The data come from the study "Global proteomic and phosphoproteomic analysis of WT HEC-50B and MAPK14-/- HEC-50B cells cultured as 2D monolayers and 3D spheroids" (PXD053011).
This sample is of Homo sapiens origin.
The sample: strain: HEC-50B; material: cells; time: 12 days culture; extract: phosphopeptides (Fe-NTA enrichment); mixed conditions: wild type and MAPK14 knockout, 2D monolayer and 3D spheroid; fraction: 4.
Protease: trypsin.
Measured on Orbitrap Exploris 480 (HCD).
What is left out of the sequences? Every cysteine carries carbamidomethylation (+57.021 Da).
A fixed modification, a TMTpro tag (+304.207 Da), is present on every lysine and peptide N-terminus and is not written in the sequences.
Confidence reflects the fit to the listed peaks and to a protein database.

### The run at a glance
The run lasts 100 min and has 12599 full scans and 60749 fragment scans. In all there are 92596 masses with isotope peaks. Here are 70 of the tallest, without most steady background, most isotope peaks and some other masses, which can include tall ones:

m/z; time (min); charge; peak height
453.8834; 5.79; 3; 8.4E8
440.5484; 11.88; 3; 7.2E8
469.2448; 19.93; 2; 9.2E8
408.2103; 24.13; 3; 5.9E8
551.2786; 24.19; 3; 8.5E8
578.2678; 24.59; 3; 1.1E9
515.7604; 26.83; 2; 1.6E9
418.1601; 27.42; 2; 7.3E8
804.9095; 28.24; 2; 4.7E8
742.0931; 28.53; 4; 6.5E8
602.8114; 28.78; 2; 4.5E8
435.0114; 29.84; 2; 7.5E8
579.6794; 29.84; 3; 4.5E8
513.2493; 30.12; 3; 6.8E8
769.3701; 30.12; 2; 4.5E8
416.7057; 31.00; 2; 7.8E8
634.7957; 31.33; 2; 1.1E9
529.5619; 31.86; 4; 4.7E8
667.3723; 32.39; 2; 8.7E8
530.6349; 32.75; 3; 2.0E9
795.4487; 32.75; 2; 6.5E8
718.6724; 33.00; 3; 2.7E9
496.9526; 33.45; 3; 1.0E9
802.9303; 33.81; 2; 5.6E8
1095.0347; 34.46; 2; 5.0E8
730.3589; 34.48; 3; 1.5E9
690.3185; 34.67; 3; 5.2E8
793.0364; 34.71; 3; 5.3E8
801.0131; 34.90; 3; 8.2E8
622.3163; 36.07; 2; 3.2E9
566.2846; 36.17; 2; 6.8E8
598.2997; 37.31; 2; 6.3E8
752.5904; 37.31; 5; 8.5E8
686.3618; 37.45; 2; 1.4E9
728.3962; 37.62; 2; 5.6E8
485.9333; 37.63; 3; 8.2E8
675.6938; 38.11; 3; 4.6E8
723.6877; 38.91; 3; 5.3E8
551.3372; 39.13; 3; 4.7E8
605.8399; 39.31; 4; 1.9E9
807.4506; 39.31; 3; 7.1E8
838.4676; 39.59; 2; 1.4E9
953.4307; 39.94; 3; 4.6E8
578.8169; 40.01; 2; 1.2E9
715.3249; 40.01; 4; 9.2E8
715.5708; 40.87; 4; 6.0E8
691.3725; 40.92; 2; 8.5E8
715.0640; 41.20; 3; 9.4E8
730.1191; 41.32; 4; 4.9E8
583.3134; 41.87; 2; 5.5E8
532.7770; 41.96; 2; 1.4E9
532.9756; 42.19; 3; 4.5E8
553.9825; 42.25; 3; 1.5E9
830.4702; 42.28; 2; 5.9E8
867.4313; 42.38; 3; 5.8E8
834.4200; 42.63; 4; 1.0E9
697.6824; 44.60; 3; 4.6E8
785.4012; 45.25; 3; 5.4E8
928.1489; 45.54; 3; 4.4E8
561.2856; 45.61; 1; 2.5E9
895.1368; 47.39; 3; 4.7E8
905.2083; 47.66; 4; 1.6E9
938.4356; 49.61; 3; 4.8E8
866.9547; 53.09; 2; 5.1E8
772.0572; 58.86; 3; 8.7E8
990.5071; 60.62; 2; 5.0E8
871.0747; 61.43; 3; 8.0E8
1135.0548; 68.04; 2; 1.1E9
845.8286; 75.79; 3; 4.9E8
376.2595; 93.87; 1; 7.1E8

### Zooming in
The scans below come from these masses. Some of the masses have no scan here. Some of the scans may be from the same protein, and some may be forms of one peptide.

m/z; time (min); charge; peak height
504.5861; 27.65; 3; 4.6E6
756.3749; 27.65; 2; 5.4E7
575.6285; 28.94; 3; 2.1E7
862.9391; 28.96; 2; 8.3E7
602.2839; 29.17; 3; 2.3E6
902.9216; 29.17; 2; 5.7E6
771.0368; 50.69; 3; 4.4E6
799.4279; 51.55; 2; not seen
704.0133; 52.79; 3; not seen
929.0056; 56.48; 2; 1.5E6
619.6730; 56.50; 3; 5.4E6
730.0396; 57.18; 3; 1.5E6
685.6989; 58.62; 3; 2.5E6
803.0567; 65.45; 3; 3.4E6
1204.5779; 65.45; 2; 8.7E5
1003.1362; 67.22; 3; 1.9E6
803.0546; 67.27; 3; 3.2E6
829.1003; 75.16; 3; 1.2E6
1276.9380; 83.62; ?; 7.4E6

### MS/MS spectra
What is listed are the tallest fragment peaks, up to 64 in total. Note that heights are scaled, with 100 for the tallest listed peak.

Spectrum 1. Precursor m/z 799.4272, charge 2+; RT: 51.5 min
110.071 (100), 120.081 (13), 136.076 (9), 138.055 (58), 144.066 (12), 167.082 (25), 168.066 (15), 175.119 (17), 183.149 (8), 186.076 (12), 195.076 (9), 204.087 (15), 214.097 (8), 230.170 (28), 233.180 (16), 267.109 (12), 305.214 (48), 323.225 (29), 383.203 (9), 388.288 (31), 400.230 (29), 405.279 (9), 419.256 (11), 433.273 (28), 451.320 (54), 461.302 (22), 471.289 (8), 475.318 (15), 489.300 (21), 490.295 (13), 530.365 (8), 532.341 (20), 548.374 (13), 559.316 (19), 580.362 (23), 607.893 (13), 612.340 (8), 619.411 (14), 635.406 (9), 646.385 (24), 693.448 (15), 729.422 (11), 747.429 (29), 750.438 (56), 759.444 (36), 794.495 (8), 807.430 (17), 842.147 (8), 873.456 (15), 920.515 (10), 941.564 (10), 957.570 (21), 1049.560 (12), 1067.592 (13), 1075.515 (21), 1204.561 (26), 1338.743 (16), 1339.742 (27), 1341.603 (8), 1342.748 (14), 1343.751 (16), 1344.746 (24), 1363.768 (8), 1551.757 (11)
Top hit: QGS[+79.9663]FTIEK
Chance of being right: 99%
From: Centrosomal protein of 170 kDa (CEP170, Q5SW79)
Annotation: 120.081 = Imm-F, 305.214 = whole tag, 405.279 = a1, 433.273 = b1, 451.320 = y1, 471.289 = y5^2, 490.295 = b2, 559.316 = b3-H3PO4, 580.362 = y2, 693.448 = y3, 750.438 = prec-H3PO4^2, 794.495 = y4, 807.430 = b5-H3PO4, 920.515 = b6-H3PO4, 941.564 = y5, 1049.560 = b7-H3PO4

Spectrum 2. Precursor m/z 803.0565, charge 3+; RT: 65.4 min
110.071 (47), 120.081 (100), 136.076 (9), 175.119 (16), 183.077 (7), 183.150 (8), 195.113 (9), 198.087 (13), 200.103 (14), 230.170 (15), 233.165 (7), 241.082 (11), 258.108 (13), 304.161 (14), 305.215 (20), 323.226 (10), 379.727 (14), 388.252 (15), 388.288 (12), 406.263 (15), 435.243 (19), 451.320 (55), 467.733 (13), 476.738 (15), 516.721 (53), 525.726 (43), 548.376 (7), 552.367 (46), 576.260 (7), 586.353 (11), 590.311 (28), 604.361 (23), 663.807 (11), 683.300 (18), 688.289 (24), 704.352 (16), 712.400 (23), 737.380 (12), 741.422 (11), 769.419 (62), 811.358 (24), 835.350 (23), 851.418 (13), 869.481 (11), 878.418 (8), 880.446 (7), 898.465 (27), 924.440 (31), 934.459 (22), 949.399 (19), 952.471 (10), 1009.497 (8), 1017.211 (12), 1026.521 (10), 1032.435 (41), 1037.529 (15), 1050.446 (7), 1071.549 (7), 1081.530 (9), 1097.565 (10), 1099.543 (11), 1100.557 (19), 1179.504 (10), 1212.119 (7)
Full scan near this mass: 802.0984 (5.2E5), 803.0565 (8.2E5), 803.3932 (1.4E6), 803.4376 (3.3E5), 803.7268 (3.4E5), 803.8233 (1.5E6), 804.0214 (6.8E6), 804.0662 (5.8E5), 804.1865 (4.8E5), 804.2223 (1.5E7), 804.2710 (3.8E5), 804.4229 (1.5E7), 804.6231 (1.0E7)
Top hit: TS[+79.9663]DFNTFLAQEGCTK
Chance of being right: 95%
From: Cysteine and histidine-rich domain-containing protein 1 (CHORDC1, Q9UHD1)
Annotation: 120.081 = Imm-F, 200.103 = int AQ, 258.108 = int QE, 305.215 = whole tag, 406.263 = b1, 451.320 = y1, 552.367 = y2, 590.311 = b3-H3PO4, 688.289 = b3, 712.400 = y3, 737.380 = b4-H3PO4, 769.419 = y4, 835.350 = b4, 851.418 = b5-H3PO4, 880.446 = y5-H2O, 898.465 = y5, 949.399 = b5, 952.471 = b6-H3PO4, 1009.497 = y6-NH3, 1026.521 = y6, 1032.435 = b6-H2O, 1050.446 = b6, 1097.565 = y7, 1099.543 = b7-H3PO4, 1179.504 = b7-H2O

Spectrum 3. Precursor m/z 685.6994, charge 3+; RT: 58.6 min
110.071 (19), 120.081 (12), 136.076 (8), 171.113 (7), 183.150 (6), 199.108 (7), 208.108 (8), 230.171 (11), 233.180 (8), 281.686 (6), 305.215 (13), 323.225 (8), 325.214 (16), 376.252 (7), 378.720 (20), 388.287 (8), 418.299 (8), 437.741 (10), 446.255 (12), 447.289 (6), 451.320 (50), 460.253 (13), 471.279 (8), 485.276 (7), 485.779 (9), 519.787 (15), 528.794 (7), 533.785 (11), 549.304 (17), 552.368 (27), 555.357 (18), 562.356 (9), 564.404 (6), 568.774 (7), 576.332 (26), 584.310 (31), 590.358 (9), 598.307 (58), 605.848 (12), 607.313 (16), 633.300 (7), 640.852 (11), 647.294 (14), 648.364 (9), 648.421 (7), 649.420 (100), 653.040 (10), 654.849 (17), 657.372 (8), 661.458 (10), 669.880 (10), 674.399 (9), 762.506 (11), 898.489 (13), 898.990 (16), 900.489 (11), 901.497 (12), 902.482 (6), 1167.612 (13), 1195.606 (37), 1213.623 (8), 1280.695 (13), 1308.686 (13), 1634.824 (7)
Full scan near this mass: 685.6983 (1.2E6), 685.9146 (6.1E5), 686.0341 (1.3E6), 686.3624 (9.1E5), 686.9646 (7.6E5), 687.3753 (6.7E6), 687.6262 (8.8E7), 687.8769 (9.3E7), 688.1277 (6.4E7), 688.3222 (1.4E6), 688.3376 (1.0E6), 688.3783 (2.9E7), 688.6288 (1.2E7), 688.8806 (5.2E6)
Top hit: REPS[+79.9663]YFEIPTK
Chance of being right: 99%
From: Centrosomal protein of 170 kDa (CEP170, Q5SW79) (or a close relative)
Annotation: 120.081 = Imm-F, 136.076 = Imm-Y, 171.113 = int PT-CO, 199.108 = int PT, 305.215 = whole tag, 325.214 = y3^2, 378.720 = b4-H3PO4^2, 451.320 = y1, 460.253 = b5-H3PO4^2, 533.785 = b6-H3PO4^2, 552.368 = y2, 590.358 = b2, 598.307 = b7-H3PO4^2, 647.294 = b7^2, 649.420 = y3, 653.040 = prec-H3PO4^3, 654.849 = b8-H3PO4^2, 762.506 = y4, 1195.606 = b7-H3PO4, 1308.686 = b8-H3PO4

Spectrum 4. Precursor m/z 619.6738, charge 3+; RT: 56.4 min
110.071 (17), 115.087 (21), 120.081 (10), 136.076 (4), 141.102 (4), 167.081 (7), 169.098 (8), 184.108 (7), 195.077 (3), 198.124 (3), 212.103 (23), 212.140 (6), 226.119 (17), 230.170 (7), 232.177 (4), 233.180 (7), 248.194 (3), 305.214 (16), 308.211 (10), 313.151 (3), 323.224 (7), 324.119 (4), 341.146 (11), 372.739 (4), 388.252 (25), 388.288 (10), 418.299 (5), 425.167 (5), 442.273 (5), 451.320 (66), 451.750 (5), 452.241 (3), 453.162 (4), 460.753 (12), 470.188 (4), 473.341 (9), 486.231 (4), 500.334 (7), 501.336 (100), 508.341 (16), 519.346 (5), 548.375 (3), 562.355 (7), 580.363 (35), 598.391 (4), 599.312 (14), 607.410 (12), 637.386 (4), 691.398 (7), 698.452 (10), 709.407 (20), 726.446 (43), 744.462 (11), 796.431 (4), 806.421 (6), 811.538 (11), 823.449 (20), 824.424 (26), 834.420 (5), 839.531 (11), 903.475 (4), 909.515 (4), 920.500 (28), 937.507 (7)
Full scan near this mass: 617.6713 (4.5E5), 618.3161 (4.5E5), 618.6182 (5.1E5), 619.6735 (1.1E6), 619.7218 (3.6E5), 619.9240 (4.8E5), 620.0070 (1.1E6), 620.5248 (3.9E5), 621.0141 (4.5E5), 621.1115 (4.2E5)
Top hit: T[+79.9663]LPQLPNEEK
Chance of being right: 99%
From: Centrosomal protein of 170 kDa (CEP170, Q5SW79)
Annotation: 184.108 = int PN-CO, 198.124 = int PQ-CO, 212.103 = int PN, 226.119 = int PQ, 305.214 = whole tag, 341.146 = int PNE, 451.320 = y1, 451.750 = y5-H2O^2, 452.241 = y5-NH3^2, 460.753 = y5^2, 470.188 = int PNEE, 486.231 = b1, 501.336 = b2-H3PO4, 562.355 = y2-H2O, 580.363 = y2, 598.391 = b3-H3PO4, 599.312 = b2, 691.398 = y3-H2O, 709.407 = y3, 726.446 = b4-H3PO4, 796.431 = a4, 806.421 = b4-H2O, 823.449 = y4, 824.424 = b4, 839.531 = b5-H3PO4, 903.475 = y5-NH3, 909.515 = a5, 920.500 = y5, 937.507 = b5

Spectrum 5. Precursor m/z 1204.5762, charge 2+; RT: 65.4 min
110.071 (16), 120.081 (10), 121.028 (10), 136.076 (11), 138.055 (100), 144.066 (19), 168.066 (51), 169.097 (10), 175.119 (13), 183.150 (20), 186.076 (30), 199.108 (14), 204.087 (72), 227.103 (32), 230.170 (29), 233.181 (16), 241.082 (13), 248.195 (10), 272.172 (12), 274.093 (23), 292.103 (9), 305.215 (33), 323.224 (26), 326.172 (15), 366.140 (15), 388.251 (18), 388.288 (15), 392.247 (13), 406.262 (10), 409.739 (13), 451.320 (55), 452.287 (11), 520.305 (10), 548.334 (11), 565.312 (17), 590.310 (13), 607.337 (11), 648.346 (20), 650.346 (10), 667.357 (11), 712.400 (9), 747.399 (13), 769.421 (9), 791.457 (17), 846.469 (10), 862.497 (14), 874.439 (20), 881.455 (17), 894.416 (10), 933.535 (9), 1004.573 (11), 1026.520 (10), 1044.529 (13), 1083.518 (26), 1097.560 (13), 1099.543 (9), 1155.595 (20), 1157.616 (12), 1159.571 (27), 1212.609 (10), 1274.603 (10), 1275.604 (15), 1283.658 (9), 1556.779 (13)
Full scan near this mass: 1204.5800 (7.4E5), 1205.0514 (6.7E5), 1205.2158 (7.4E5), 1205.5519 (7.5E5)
Top hit: TS[+79.9663]DFNTFLAQEGCTK picked at isotope +1
Chance of being right: 65%
Close rivals: T[+79.9663]SDFNTFLAQEGCTK picked at isotope +1, probability 20%; TSDFNT[+79.9663]FLAQEGCTK picked at isotope +1, probability 5%
The peaks do not settle the modification site.
From: Cysteine and histidine-rich domain-containing protein 1 (CHORDC1, Q9UHD1)
Annotation, assuming the first: 120.081 = Imm-F, 305.215 = whole tag, 406.262 = b1, 451.320 = y1, 590.310 = b3-H3PO4, 712.400 = y3, 769.421 = y4, 1026.520 = y6, 1097.560 = y7, 1099.543 = b7-H3PO4, 1283.658 = b9-H3PO4

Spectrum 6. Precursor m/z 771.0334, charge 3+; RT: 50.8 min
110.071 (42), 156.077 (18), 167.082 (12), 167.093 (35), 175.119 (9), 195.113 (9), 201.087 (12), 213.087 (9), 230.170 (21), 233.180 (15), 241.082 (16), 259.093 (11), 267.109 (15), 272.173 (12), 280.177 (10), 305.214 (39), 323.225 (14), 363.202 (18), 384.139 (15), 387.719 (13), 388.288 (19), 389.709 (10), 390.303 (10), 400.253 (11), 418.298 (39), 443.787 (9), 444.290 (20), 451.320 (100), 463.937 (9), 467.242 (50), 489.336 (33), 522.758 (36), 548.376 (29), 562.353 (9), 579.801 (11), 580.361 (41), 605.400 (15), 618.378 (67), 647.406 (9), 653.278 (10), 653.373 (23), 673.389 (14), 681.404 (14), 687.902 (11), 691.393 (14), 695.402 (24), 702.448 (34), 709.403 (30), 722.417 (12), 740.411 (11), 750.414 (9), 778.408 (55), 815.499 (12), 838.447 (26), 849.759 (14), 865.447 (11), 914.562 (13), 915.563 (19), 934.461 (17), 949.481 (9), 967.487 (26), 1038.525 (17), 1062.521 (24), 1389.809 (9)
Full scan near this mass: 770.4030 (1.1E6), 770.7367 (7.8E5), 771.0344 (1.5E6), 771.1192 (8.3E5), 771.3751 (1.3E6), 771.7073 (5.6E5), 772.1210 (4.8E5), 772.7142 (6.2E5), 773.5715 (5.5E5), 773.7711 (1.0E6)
Top hit: IAECSS[+79.9663]QLAEEEEK
Chance of being right: 85%
Close rivals: none of these, probability 15%
From: Myosin-10 (MYH10, P35580)
Annotation: 305.214 = whole tag, 390.303 = a1, 418.298 = b1, 451.320 = y1, 489.336 = b2, 562.353 = y2-H2O, 580.361 = y2, 618.378 = b3, 691.393 = y3-H2O, 709.403 = y3, 750.414 = a4, 778.408 = b4, 838.447 = y4, 865.447 = b5, 934.461 = b6-H3PO4, 949.481 = y5-H2O, 967.487 = y5, 1038.525 = y6, 1062.521 = b7-H3PO4

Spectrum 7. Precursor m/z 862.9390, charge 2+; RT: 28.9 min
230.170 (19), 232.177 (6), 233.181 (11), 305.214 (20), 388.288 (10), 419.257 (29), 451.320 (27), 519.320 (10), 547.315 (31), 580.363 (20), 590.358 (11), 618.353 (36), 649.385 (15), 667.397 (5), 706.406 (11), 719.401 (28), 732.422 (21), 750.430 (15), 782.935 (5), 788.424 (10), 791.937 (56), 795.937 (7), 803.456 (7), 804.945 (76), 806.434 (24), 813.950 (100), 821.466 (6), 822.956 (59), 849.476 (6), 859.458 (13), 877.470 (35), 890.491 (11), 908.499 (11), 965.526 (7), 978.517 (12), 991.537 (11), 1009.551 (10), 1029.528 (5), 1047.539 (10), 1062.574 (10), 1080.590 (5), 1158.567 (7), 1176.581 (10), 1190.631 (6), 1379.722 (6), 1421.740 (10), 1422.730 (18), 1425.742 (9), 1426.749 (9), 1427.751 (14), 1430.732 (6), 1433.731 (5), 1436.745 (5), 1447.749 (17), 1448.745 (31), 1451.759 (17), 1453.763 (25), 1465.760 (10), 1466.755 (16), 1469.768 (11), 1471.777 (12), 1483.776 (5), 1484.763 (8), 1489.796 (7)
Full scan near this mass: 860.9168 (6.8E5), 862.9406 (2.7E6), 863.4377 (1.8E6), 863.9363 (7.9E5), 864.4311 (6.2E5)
Top hit: NQATSATS[+79.9663]EK
Chance of being right: 98%
From: Centrosomal protein of 170 kDa (CEP170, Q5SW79)
Annotation: 305.214 = whole tag, 419.257 = b1, 451.320 = y1, 519.320 = a2, 547.315 = b2, 580.363 = y2, 590.358 = a3, 618.353 = b3, 649.385 = y3-H3PO4, 719.401 = b4, 750.430 = y4-H3PO4, 788.424 = b5-H2O, 806.434 = b5, 813.950 = prec-H3PO4^2, 821.466 = y5-H3PO4, 849.476 = a6, 859.458 = b6-H2O, 877.470 = b6, 908.499 = y6-H3PO4, 978.517 = b7, 1009.551 = y7-H3PO4, 1047.539 = b8-H3PO4, 1080.590 = y8-H3PO4, 1176.581 = b9-H3PO4

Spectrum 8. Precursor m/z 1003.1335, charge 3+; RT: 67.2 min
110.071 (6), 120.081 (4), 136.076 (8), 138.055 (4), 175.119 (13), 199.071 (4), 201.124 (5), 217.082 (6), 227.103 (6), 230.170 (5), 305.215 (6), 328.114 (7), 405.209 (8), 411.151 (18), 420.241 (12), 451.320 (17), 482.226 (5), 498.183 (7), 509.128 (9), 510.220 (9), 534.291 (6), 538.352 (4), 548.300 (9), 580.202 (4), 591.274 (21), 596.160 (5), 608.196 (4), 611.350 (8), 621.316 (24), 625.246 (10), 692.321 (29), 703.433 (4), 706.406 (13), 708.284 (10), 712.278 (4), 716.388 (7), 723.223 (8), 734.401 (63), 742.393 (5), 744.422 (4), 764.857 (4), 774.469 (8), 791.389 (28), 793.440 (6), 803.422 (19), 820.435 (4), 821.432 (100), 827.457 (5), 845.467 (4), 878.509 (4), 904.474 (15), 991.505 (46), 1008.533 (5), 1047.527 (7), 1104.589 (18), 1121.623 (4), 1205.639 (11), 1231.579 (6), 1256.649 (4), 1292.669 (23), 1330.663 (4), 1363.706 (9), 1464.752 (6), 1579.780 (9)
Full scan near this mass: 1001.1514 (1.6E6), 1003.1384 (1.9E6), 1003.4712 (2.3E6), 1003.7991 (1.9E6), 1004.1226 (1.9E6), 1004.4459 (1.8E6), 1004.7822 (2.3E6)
Top hit: DNSISPES[+79.9663]DVDTASTISLVTGETER
Chance of being right: 99%
From: Centrosomal protein of 170 kDa (CEP170, Q5SW79)
Annotation: 175.119 = y1, 199.071 = int DT-H2O, 201.124 = int SI, 217.082 = int DT, 227.103 = int PE, 305.215 = whole tag, 405.209 = y3, 420.241 = b1, 509.128 = int PES[+79.9663]D, 591.274 = y5, 608.196 = int PES[+79.9663]DV, 621.316 = b3, 692.321 = y6, 706.406 = a4, 716.388 = b4-H2O, 723.223 = int PES[+79.9663]DVD, 734.401 = b4, 791.389 = y7, 793.440 = a5, 803.422 = b5-H2O, 821.432 = b5, 904.474 = y8, 991.505 = y9, 1047.527 = b7, 1104.589 = y10, 1205.639 = y11, 1231.579 = b9-H3PO4, 1292.669 = y12, 1363.706 = y13, 1464.752 = y14, 1579.780 = y15

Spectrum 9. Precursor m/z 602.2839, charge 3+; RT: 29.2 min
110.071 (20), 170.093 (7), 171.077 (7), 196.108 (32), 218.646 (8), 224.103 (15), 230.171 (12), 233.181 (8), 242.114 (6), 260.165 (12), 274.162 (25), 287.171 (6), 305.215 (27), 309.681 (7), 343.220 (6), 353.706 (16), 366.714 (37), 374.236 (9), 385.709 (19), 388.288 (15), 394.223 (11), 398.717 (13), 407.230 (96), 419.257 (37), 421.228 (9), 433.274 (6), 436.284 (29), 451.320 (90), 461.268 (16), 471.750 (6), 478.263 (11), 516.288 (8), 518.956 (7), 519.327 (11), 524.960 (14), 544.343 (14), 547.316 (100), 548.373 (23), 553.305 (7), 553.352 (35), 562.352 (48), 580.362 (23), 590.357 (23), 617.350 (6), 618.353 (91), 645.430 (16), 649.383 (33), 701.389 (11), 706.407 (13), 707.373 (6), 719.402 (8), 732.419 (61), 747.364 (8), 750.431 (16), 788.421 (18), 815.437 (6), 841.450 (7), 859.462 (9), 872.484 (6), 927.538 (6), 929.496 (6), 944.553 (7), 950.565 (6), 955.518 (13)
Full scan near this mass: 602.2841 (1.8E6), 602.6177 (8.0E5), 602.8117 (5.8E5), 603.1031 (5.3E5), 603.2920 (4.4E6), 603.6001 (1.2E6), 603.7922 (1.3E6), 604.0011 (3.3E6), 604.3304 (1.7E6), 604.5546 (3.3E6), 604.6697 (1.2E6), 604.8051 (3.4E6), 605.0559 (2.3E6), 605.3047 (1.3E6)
Against scan 7, this peptide measures about 79.97 Da heavier. The peaks in common include that scan's b1, b2, b3, b4, y1 and y2.
Top hit: NQATS[+79.9663]ATS[+79.9663]EK
Chance of being right: 95%
From: Centrosomal protein of 170 kDa (CEP170, Q5SW79)
Annotation: 305.215 = whole tag, 419.257 = b1, 451.320 = y1, 547.316 = b2, 562.352 = y2-H2O, 580.362 = y2, 590.357 = a3, 618.353 = b3, 649.383 = y3-H3PO4, 701.389 = b4-H2O, 719.402 = b4, 747.364 = y3, 750.431 = y4-H3PO4, 788.421 = b5-H3PO4, 859.462 = b6-H3PO4

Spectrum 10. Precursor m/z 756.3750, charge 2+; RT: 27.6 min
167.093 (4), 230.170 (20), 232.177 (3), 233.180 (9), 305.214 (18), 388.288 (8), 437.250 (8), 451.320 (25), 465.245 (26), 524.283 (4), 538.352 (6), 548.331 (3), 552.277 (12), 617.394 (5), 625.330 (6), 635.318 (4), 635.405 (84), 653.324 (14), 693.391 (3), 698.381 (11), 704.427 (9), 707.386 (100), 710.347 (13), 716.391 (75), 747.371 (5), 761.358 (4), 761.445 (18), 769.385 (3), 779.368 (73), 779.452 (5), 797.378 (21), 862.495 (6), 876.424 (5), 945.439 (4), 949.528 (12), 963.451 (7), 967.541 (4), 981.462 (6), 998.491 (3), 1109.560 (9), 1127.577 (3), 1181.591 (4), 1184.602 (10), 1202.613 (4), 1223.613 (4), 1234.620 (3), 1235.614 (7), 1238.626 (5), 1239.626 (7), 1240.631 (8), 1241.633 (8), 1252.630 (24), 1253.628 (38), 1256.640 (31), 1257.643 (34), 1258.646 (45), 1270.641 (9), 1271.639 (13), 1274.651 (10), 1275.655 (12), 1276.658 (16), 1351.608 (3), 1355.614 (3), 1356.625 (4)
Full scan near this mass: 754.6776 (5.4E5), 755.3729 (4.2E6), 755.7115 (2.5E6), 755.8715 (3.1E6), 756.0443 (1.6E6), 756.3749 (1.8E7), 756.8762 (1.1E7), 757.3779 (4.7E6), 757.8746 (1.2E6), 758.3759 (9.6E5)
Top hit: CSTGS[+79.9663]PSK
Chance of being right: 99%
From: Centrosomal protein of 170 kDa (CEP170, Q5SW79)
Annotation: 305.214 = whole tag, 437.250 = a1, 451.320 = y1, 465.245 = b1, 524.283 = a2, 538.352 = y2, 552.277 = b2, 617.394 = y3-H2O, 625.330 = a3, 635.318 = b3-H2O, 635.405 = y3, 653.324 = b3, 704.427 = y4-H3PO4, 707.386 = prec-H3PO4^2, 710.347 = b4, 747.371 = prec-H2O^2, 761.445 = y5-H3PO4, 779.368 = b5-H3PO4, 862.495 = y6-H3PO4, 876.424 = b6-H3PO4, 949.528 = y7-H3PO4, 963.451 = b7-H3PO4

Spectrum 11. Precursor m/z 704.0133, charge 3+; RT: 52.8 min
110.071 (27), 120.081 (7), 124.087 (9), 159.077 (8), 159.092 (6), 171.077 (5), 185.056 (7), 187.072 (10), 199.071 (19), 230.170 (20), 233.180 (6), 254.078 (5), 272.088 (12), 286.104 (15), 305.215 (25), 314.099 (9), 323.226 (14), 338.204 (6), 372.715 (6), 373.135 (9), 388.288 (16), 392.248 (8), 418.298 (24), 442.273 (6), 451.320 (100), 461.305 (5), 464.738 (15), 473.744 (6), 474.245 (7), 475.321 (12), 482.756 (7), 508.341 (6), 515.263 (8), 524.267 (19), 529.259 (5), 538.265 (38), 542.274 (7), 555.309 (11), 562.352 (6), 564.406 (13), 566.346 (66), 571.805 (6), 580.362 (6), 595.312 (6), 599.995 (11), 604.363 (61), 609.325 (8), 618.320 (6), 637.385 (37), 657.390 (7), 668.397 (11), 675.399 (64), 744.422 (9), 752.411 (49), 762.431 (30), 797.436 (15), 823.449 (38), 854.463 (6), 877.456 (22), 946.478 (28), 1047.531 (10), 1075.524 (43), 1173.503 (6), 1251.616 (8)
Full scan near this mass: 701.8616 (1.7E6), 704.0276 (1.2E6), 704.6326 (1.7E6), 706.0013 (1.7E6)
Top hit: LGEASDS[+79.9663]ELADADK picked at isotope +1
Chance of being right: 99%
From: Centrosomal protein of 170 kDa (CEP170, Q5SW79)
Annotation: 159.077 = int AS, 187.072 = int GE, 305.215 = whole tag, 373.135 = int ADAD, 418.298 = b1, 451.320 = y1, 475.321 = b2, 566.346 = y2, 604.363 = b3, 637.385 = y3, 657.390 = b4-H2O, 675.399 = b4, 744.422 = b5-H2O, 752.411 = y4, 762.431 = b5, 823.449 = y5, 877.456 = b6, 946.478 = b7-H3PO4, 1075.524 = b8-H3PO4, 1173.503 = b8

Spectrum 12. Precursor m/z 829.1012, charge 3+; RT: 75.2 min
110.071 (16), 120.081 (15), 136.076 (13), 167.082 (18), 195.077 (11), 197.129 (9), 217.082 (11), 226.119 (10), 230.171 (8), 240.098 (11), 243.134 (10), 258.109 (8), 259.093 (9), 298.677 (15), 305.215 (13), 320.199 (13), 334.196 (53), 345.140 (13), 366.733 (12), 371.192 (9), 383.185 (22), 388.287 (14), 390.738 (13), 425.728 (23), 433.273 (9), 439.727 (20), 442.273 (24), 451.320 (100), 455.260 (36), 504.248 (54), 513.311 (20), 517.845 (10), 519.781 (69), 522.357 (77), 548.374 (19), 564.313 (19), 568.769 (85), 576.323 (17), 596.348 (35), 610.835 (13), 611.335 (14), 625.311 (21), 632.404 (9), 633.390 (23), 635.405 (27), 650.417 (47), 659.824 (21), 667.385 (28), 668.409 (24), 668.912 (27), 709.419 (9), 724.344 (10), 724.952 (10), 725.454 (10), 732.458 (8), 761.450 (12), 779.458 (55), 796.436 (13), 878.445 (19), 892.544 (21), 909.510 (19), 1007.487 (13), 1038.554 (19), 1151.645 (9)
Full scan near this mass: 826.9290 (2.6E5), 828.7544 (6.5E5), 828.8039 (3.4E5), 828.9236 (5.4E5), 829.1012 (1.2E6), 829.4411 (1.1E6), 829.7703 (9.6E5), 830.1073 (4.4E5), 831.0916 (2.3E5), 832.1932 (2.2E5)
Top hit: HAT[+79.9663]ALEELSEQLEQAK
Chance of being right: 99%
From: Myosin-10 (MYH10, P35580)
Annotation: 110.071 = Imm-H, 217.082 = int SE, 240.098 = int EQ-H2O, 243.134 = int LE, 258.109 = int EQ, 259.093 = int EE, 298.677 = b3-H3PO4^2, 305.215 = whole tag, 334.196 = b4-H3PO4^2, 345.140 = int SEQ, 371.192 = int EQL, 383.185 = b4^2, 390.738 = b5-H3PO4^2, 439.727 = b5^2, 442.273 = b1, 451.320 = y1, 455.260 = b6-H3PO4^2, 504.248 = b6^2, 513.311 = b2, 519.781 = b7-H3PO4^2, 522.357 = y2, 568.769 = b7^2, 576.323 = b8-H3PO4^2, 596.348 = b3-H3PO4, 625.311 = b8^2, 632.404 = y3-H2O, 633.390 = y3-NH3, 650.417 = y3, 659.824 = b9-H2O^2, 667.385 = b4-H3PO4, 724.344 = b10-H2O^2, 761.450 = y4-H2O, 779.458 = y4, 796.436 = prec-H3PO4^3, 878.445 = b5, 892.544 = y5, 909.510 = b6-H3PO4, 1007.487 = b6, 1038.554 = b7-H3PO4, 1151.645 = b8-H3PO4

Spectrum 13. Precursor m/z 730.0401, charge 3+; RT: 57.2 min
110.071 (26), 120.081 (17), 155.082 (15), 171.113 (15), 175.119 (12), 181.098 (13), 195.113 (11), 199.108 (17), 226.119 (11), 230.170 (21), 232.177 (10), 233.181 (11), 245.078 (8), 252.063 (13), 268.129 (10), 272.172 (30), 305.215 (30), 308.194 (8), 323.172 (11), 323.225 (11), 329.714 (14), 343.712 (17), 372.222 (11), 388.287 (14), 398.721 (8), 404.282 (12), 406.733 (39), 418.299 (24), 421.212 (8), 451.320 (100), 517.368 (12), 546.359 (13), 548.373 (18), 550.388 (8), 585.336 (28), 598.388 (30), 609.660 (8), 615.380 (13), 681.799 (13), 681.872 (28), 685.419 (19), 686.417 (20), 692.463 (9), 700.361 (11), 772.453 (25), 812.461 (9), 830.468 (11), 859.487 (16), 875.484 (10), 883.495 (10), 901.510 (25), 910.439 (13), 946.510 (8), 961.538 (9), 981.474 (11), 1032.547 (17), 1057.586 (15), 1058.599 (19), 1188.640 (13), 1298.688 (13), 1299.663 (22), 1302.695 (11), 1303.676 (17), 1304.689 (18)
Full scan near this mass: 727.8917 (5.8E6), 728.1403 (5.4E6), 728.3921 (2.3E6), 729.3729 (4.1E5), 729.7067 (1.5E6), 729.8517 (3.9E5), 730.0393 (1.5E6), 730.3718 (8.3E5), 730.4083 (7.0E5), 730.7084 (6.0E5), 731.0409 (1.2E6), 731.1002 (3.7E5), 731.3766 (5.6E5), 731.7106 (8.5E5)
Top hit: LQS[+79.9663]AGSAMPTSSSFK picked at isotope +1
Chance of being right: 99%
From: Centrosomal protein of 170 kDa (CEP170, Q5SW79)
Annotation: 120.081 = Imm-F, 305.215 = whole tag, 418.299 = b1, 451.320 = y1, 546.359 = b2, 598.388 = y2, 615.380 = b3-H3PO4, 685.419 = y3, 686.417 = b4-H3PO4, 772.453 = y4, 830.468 = b6-H3PO4, 859.487 = y5, 901.510 = b7-H3PO4, 910.439 = b6-H2O, 981.474 = b7-H2O, 1032.547 = b8-H3PO4, 1057.586 = y7, 1058.599 = y7 isotope

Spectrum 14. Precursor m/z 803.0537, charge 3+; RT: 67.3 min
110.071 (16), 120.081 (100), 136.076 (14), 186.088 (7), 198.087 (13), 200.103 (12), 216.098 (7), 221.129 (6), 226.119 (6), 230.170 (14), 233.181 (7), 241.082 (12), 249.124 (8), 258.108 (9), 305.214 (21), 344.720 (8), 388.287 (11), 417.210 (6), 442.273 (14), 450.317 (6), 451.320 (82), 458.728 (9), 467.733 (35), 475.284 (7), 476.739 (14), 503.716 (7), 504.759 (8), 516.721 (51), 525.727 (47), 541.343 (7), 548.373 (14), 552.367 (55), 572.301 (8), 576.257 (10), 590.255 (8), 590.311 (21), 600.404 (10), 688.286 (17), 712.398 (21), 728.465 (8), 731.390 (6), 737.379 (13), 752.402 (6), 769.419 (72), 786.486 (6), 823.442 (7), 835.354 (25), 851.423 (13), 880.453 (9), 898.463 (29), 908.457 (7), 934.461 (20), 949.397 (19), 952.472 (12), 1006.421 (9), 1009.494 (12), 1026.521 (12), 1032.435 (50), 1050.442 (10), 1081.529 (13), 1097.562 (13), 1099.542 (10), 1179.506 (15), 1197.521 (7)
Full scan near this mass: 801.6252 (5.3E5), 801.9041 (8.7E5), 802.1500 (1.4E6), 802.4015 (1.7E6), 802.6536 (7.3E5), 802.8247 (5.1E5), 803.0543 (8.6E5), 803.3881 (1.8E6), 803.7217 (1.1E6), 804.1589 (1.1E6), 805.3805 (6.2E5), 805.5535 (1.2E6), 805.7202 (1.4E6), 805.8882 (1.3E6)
Same precursor as scan 2, but 2 min later. Shared peaks include that scan's b6, y1, y2, y3, y4, y5, y6 and y7.
Top hit: TS[+79.9663]DFNTFLAQEGCTK
Chance of being right: 80%
Close rivals: T[+79.9663]SDFNTFLAQEGCTK, probability 20%
The peaks do not settle the modification site.
From: Cysteine and histidine-rich domain-containing protein 1 (CHORDC1, Q9UHD1)
Annotation, assuming the first: 120.081 = Imm-F, 198.087 = int NT-H2O, 200.103 = int AQ, 216.098 = int NT, 221.129 = int TF-CO, 249.124 = int TF, 258.108 = int QE, 305.214 = whole tag, 451.320 = y1, 475.284 = b2-H3PO4, 504.759 = y6-H2O^2, 552.367 = y2, 590.311 = b3-H3PO4, 688.286 = b3, 712.398 = y3, 737.379 = b4-H3PO4, 769.419 = y4, 835.354 = b4, 851.423 = b5-H3PO4, 880.453 = y5-H2O, 898.463 = y5, 949.397 = b5, 952.472 = b6-H3PO4, 1009.494 = y6-NH3, 1026.521 = y6, 1032.435 = b6-H2O, 1050.442 = b6, 1097.562 = y7, 1099.542 = b7-H3PO4, 1179.506 = b7-H2O, 1197.521 = b7

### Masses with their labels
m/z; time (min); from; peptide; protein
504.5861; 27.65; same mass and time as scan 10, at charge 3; CSTGS[+79.9663]PSK; CEP170
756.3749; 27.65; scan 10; CSTGS[+79.9663]PSK; CEP170
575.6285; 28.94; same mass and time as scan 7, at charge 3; NQATSATS[+79.9663]EK; CEP170
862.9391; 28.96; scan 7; NQATSATS[+79.9663]EK; CEP170
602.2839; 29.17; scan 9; NQATS[+79.9663]ATS[+79.9663]EK; CEP170
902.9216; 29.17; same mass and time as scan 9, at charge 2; NQATS[+79.9663]ATS[+79.9663]EK; CEP170
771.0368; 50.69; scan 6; IAECSS[+79.9663]QLAEEEEK; MYH10
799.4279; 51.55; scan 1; QGS[+79.9663]FTIEK; CEP170
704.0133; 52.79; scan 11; LGEASDS[+79.9663]ELADADK picked at isotope +1; CEP170
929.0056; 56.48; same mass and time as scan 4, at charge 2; T[+79.9663]LPQLPNEEK; CEP170
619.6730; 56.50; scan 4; T[+79.9663]LPQLPNEEK; CEP170
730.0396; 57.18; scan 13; LQS[+79.9663]AGSAMPTSSSFK picked at isotope +1; CEP170
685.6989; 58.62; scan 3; REPS[+79.9663]YFEIPTK; CEP170 (or a close relative)
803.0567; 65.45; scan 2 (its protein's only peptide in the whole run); TS[+79.9663]DFNTFLAQEGCTK; CHORDC1 (rests on one peptide)
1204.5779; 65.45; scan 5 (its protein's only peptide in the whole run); TS[+79.9663]DFNTFLAQEGCTK picked at isotope +1 (site uncertain); CHORDC1 (rests on one peptide)
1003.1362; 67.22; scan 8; DNSISPES[+79.9663]DVDTASTISLVTGETER; CEP170
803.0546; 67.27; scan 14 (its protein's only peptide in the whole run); TS[+79.9663]DFNTFLAQEGCTK (site uncertain); CHORDC1 (rests on one peptide)
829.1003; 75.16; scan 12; HAT[+79.9663]ALEELSEQLEQAK; MYH10
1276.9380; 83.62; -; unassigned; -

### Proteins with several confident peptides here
- Scans 1, 3, 4, 7, 8, 9, 10, 11 and 13: 8 peptides of Centrosomal protein of 170 kDa (CEP170, Q5SW79). These scans cover residues 236-246, 481-490, 644-653, 836-843, 926-950, 967-974, 1108-1121 and 1268-1282 of its 1584 residues. 1 of the peptides could also come from a close relative.
- Scans 6 and 12: 2 peptides of Myosin-10 (MYH10, P35580). These scans cover residues 1008-1021 and 1201-1216 of its 1976 residues.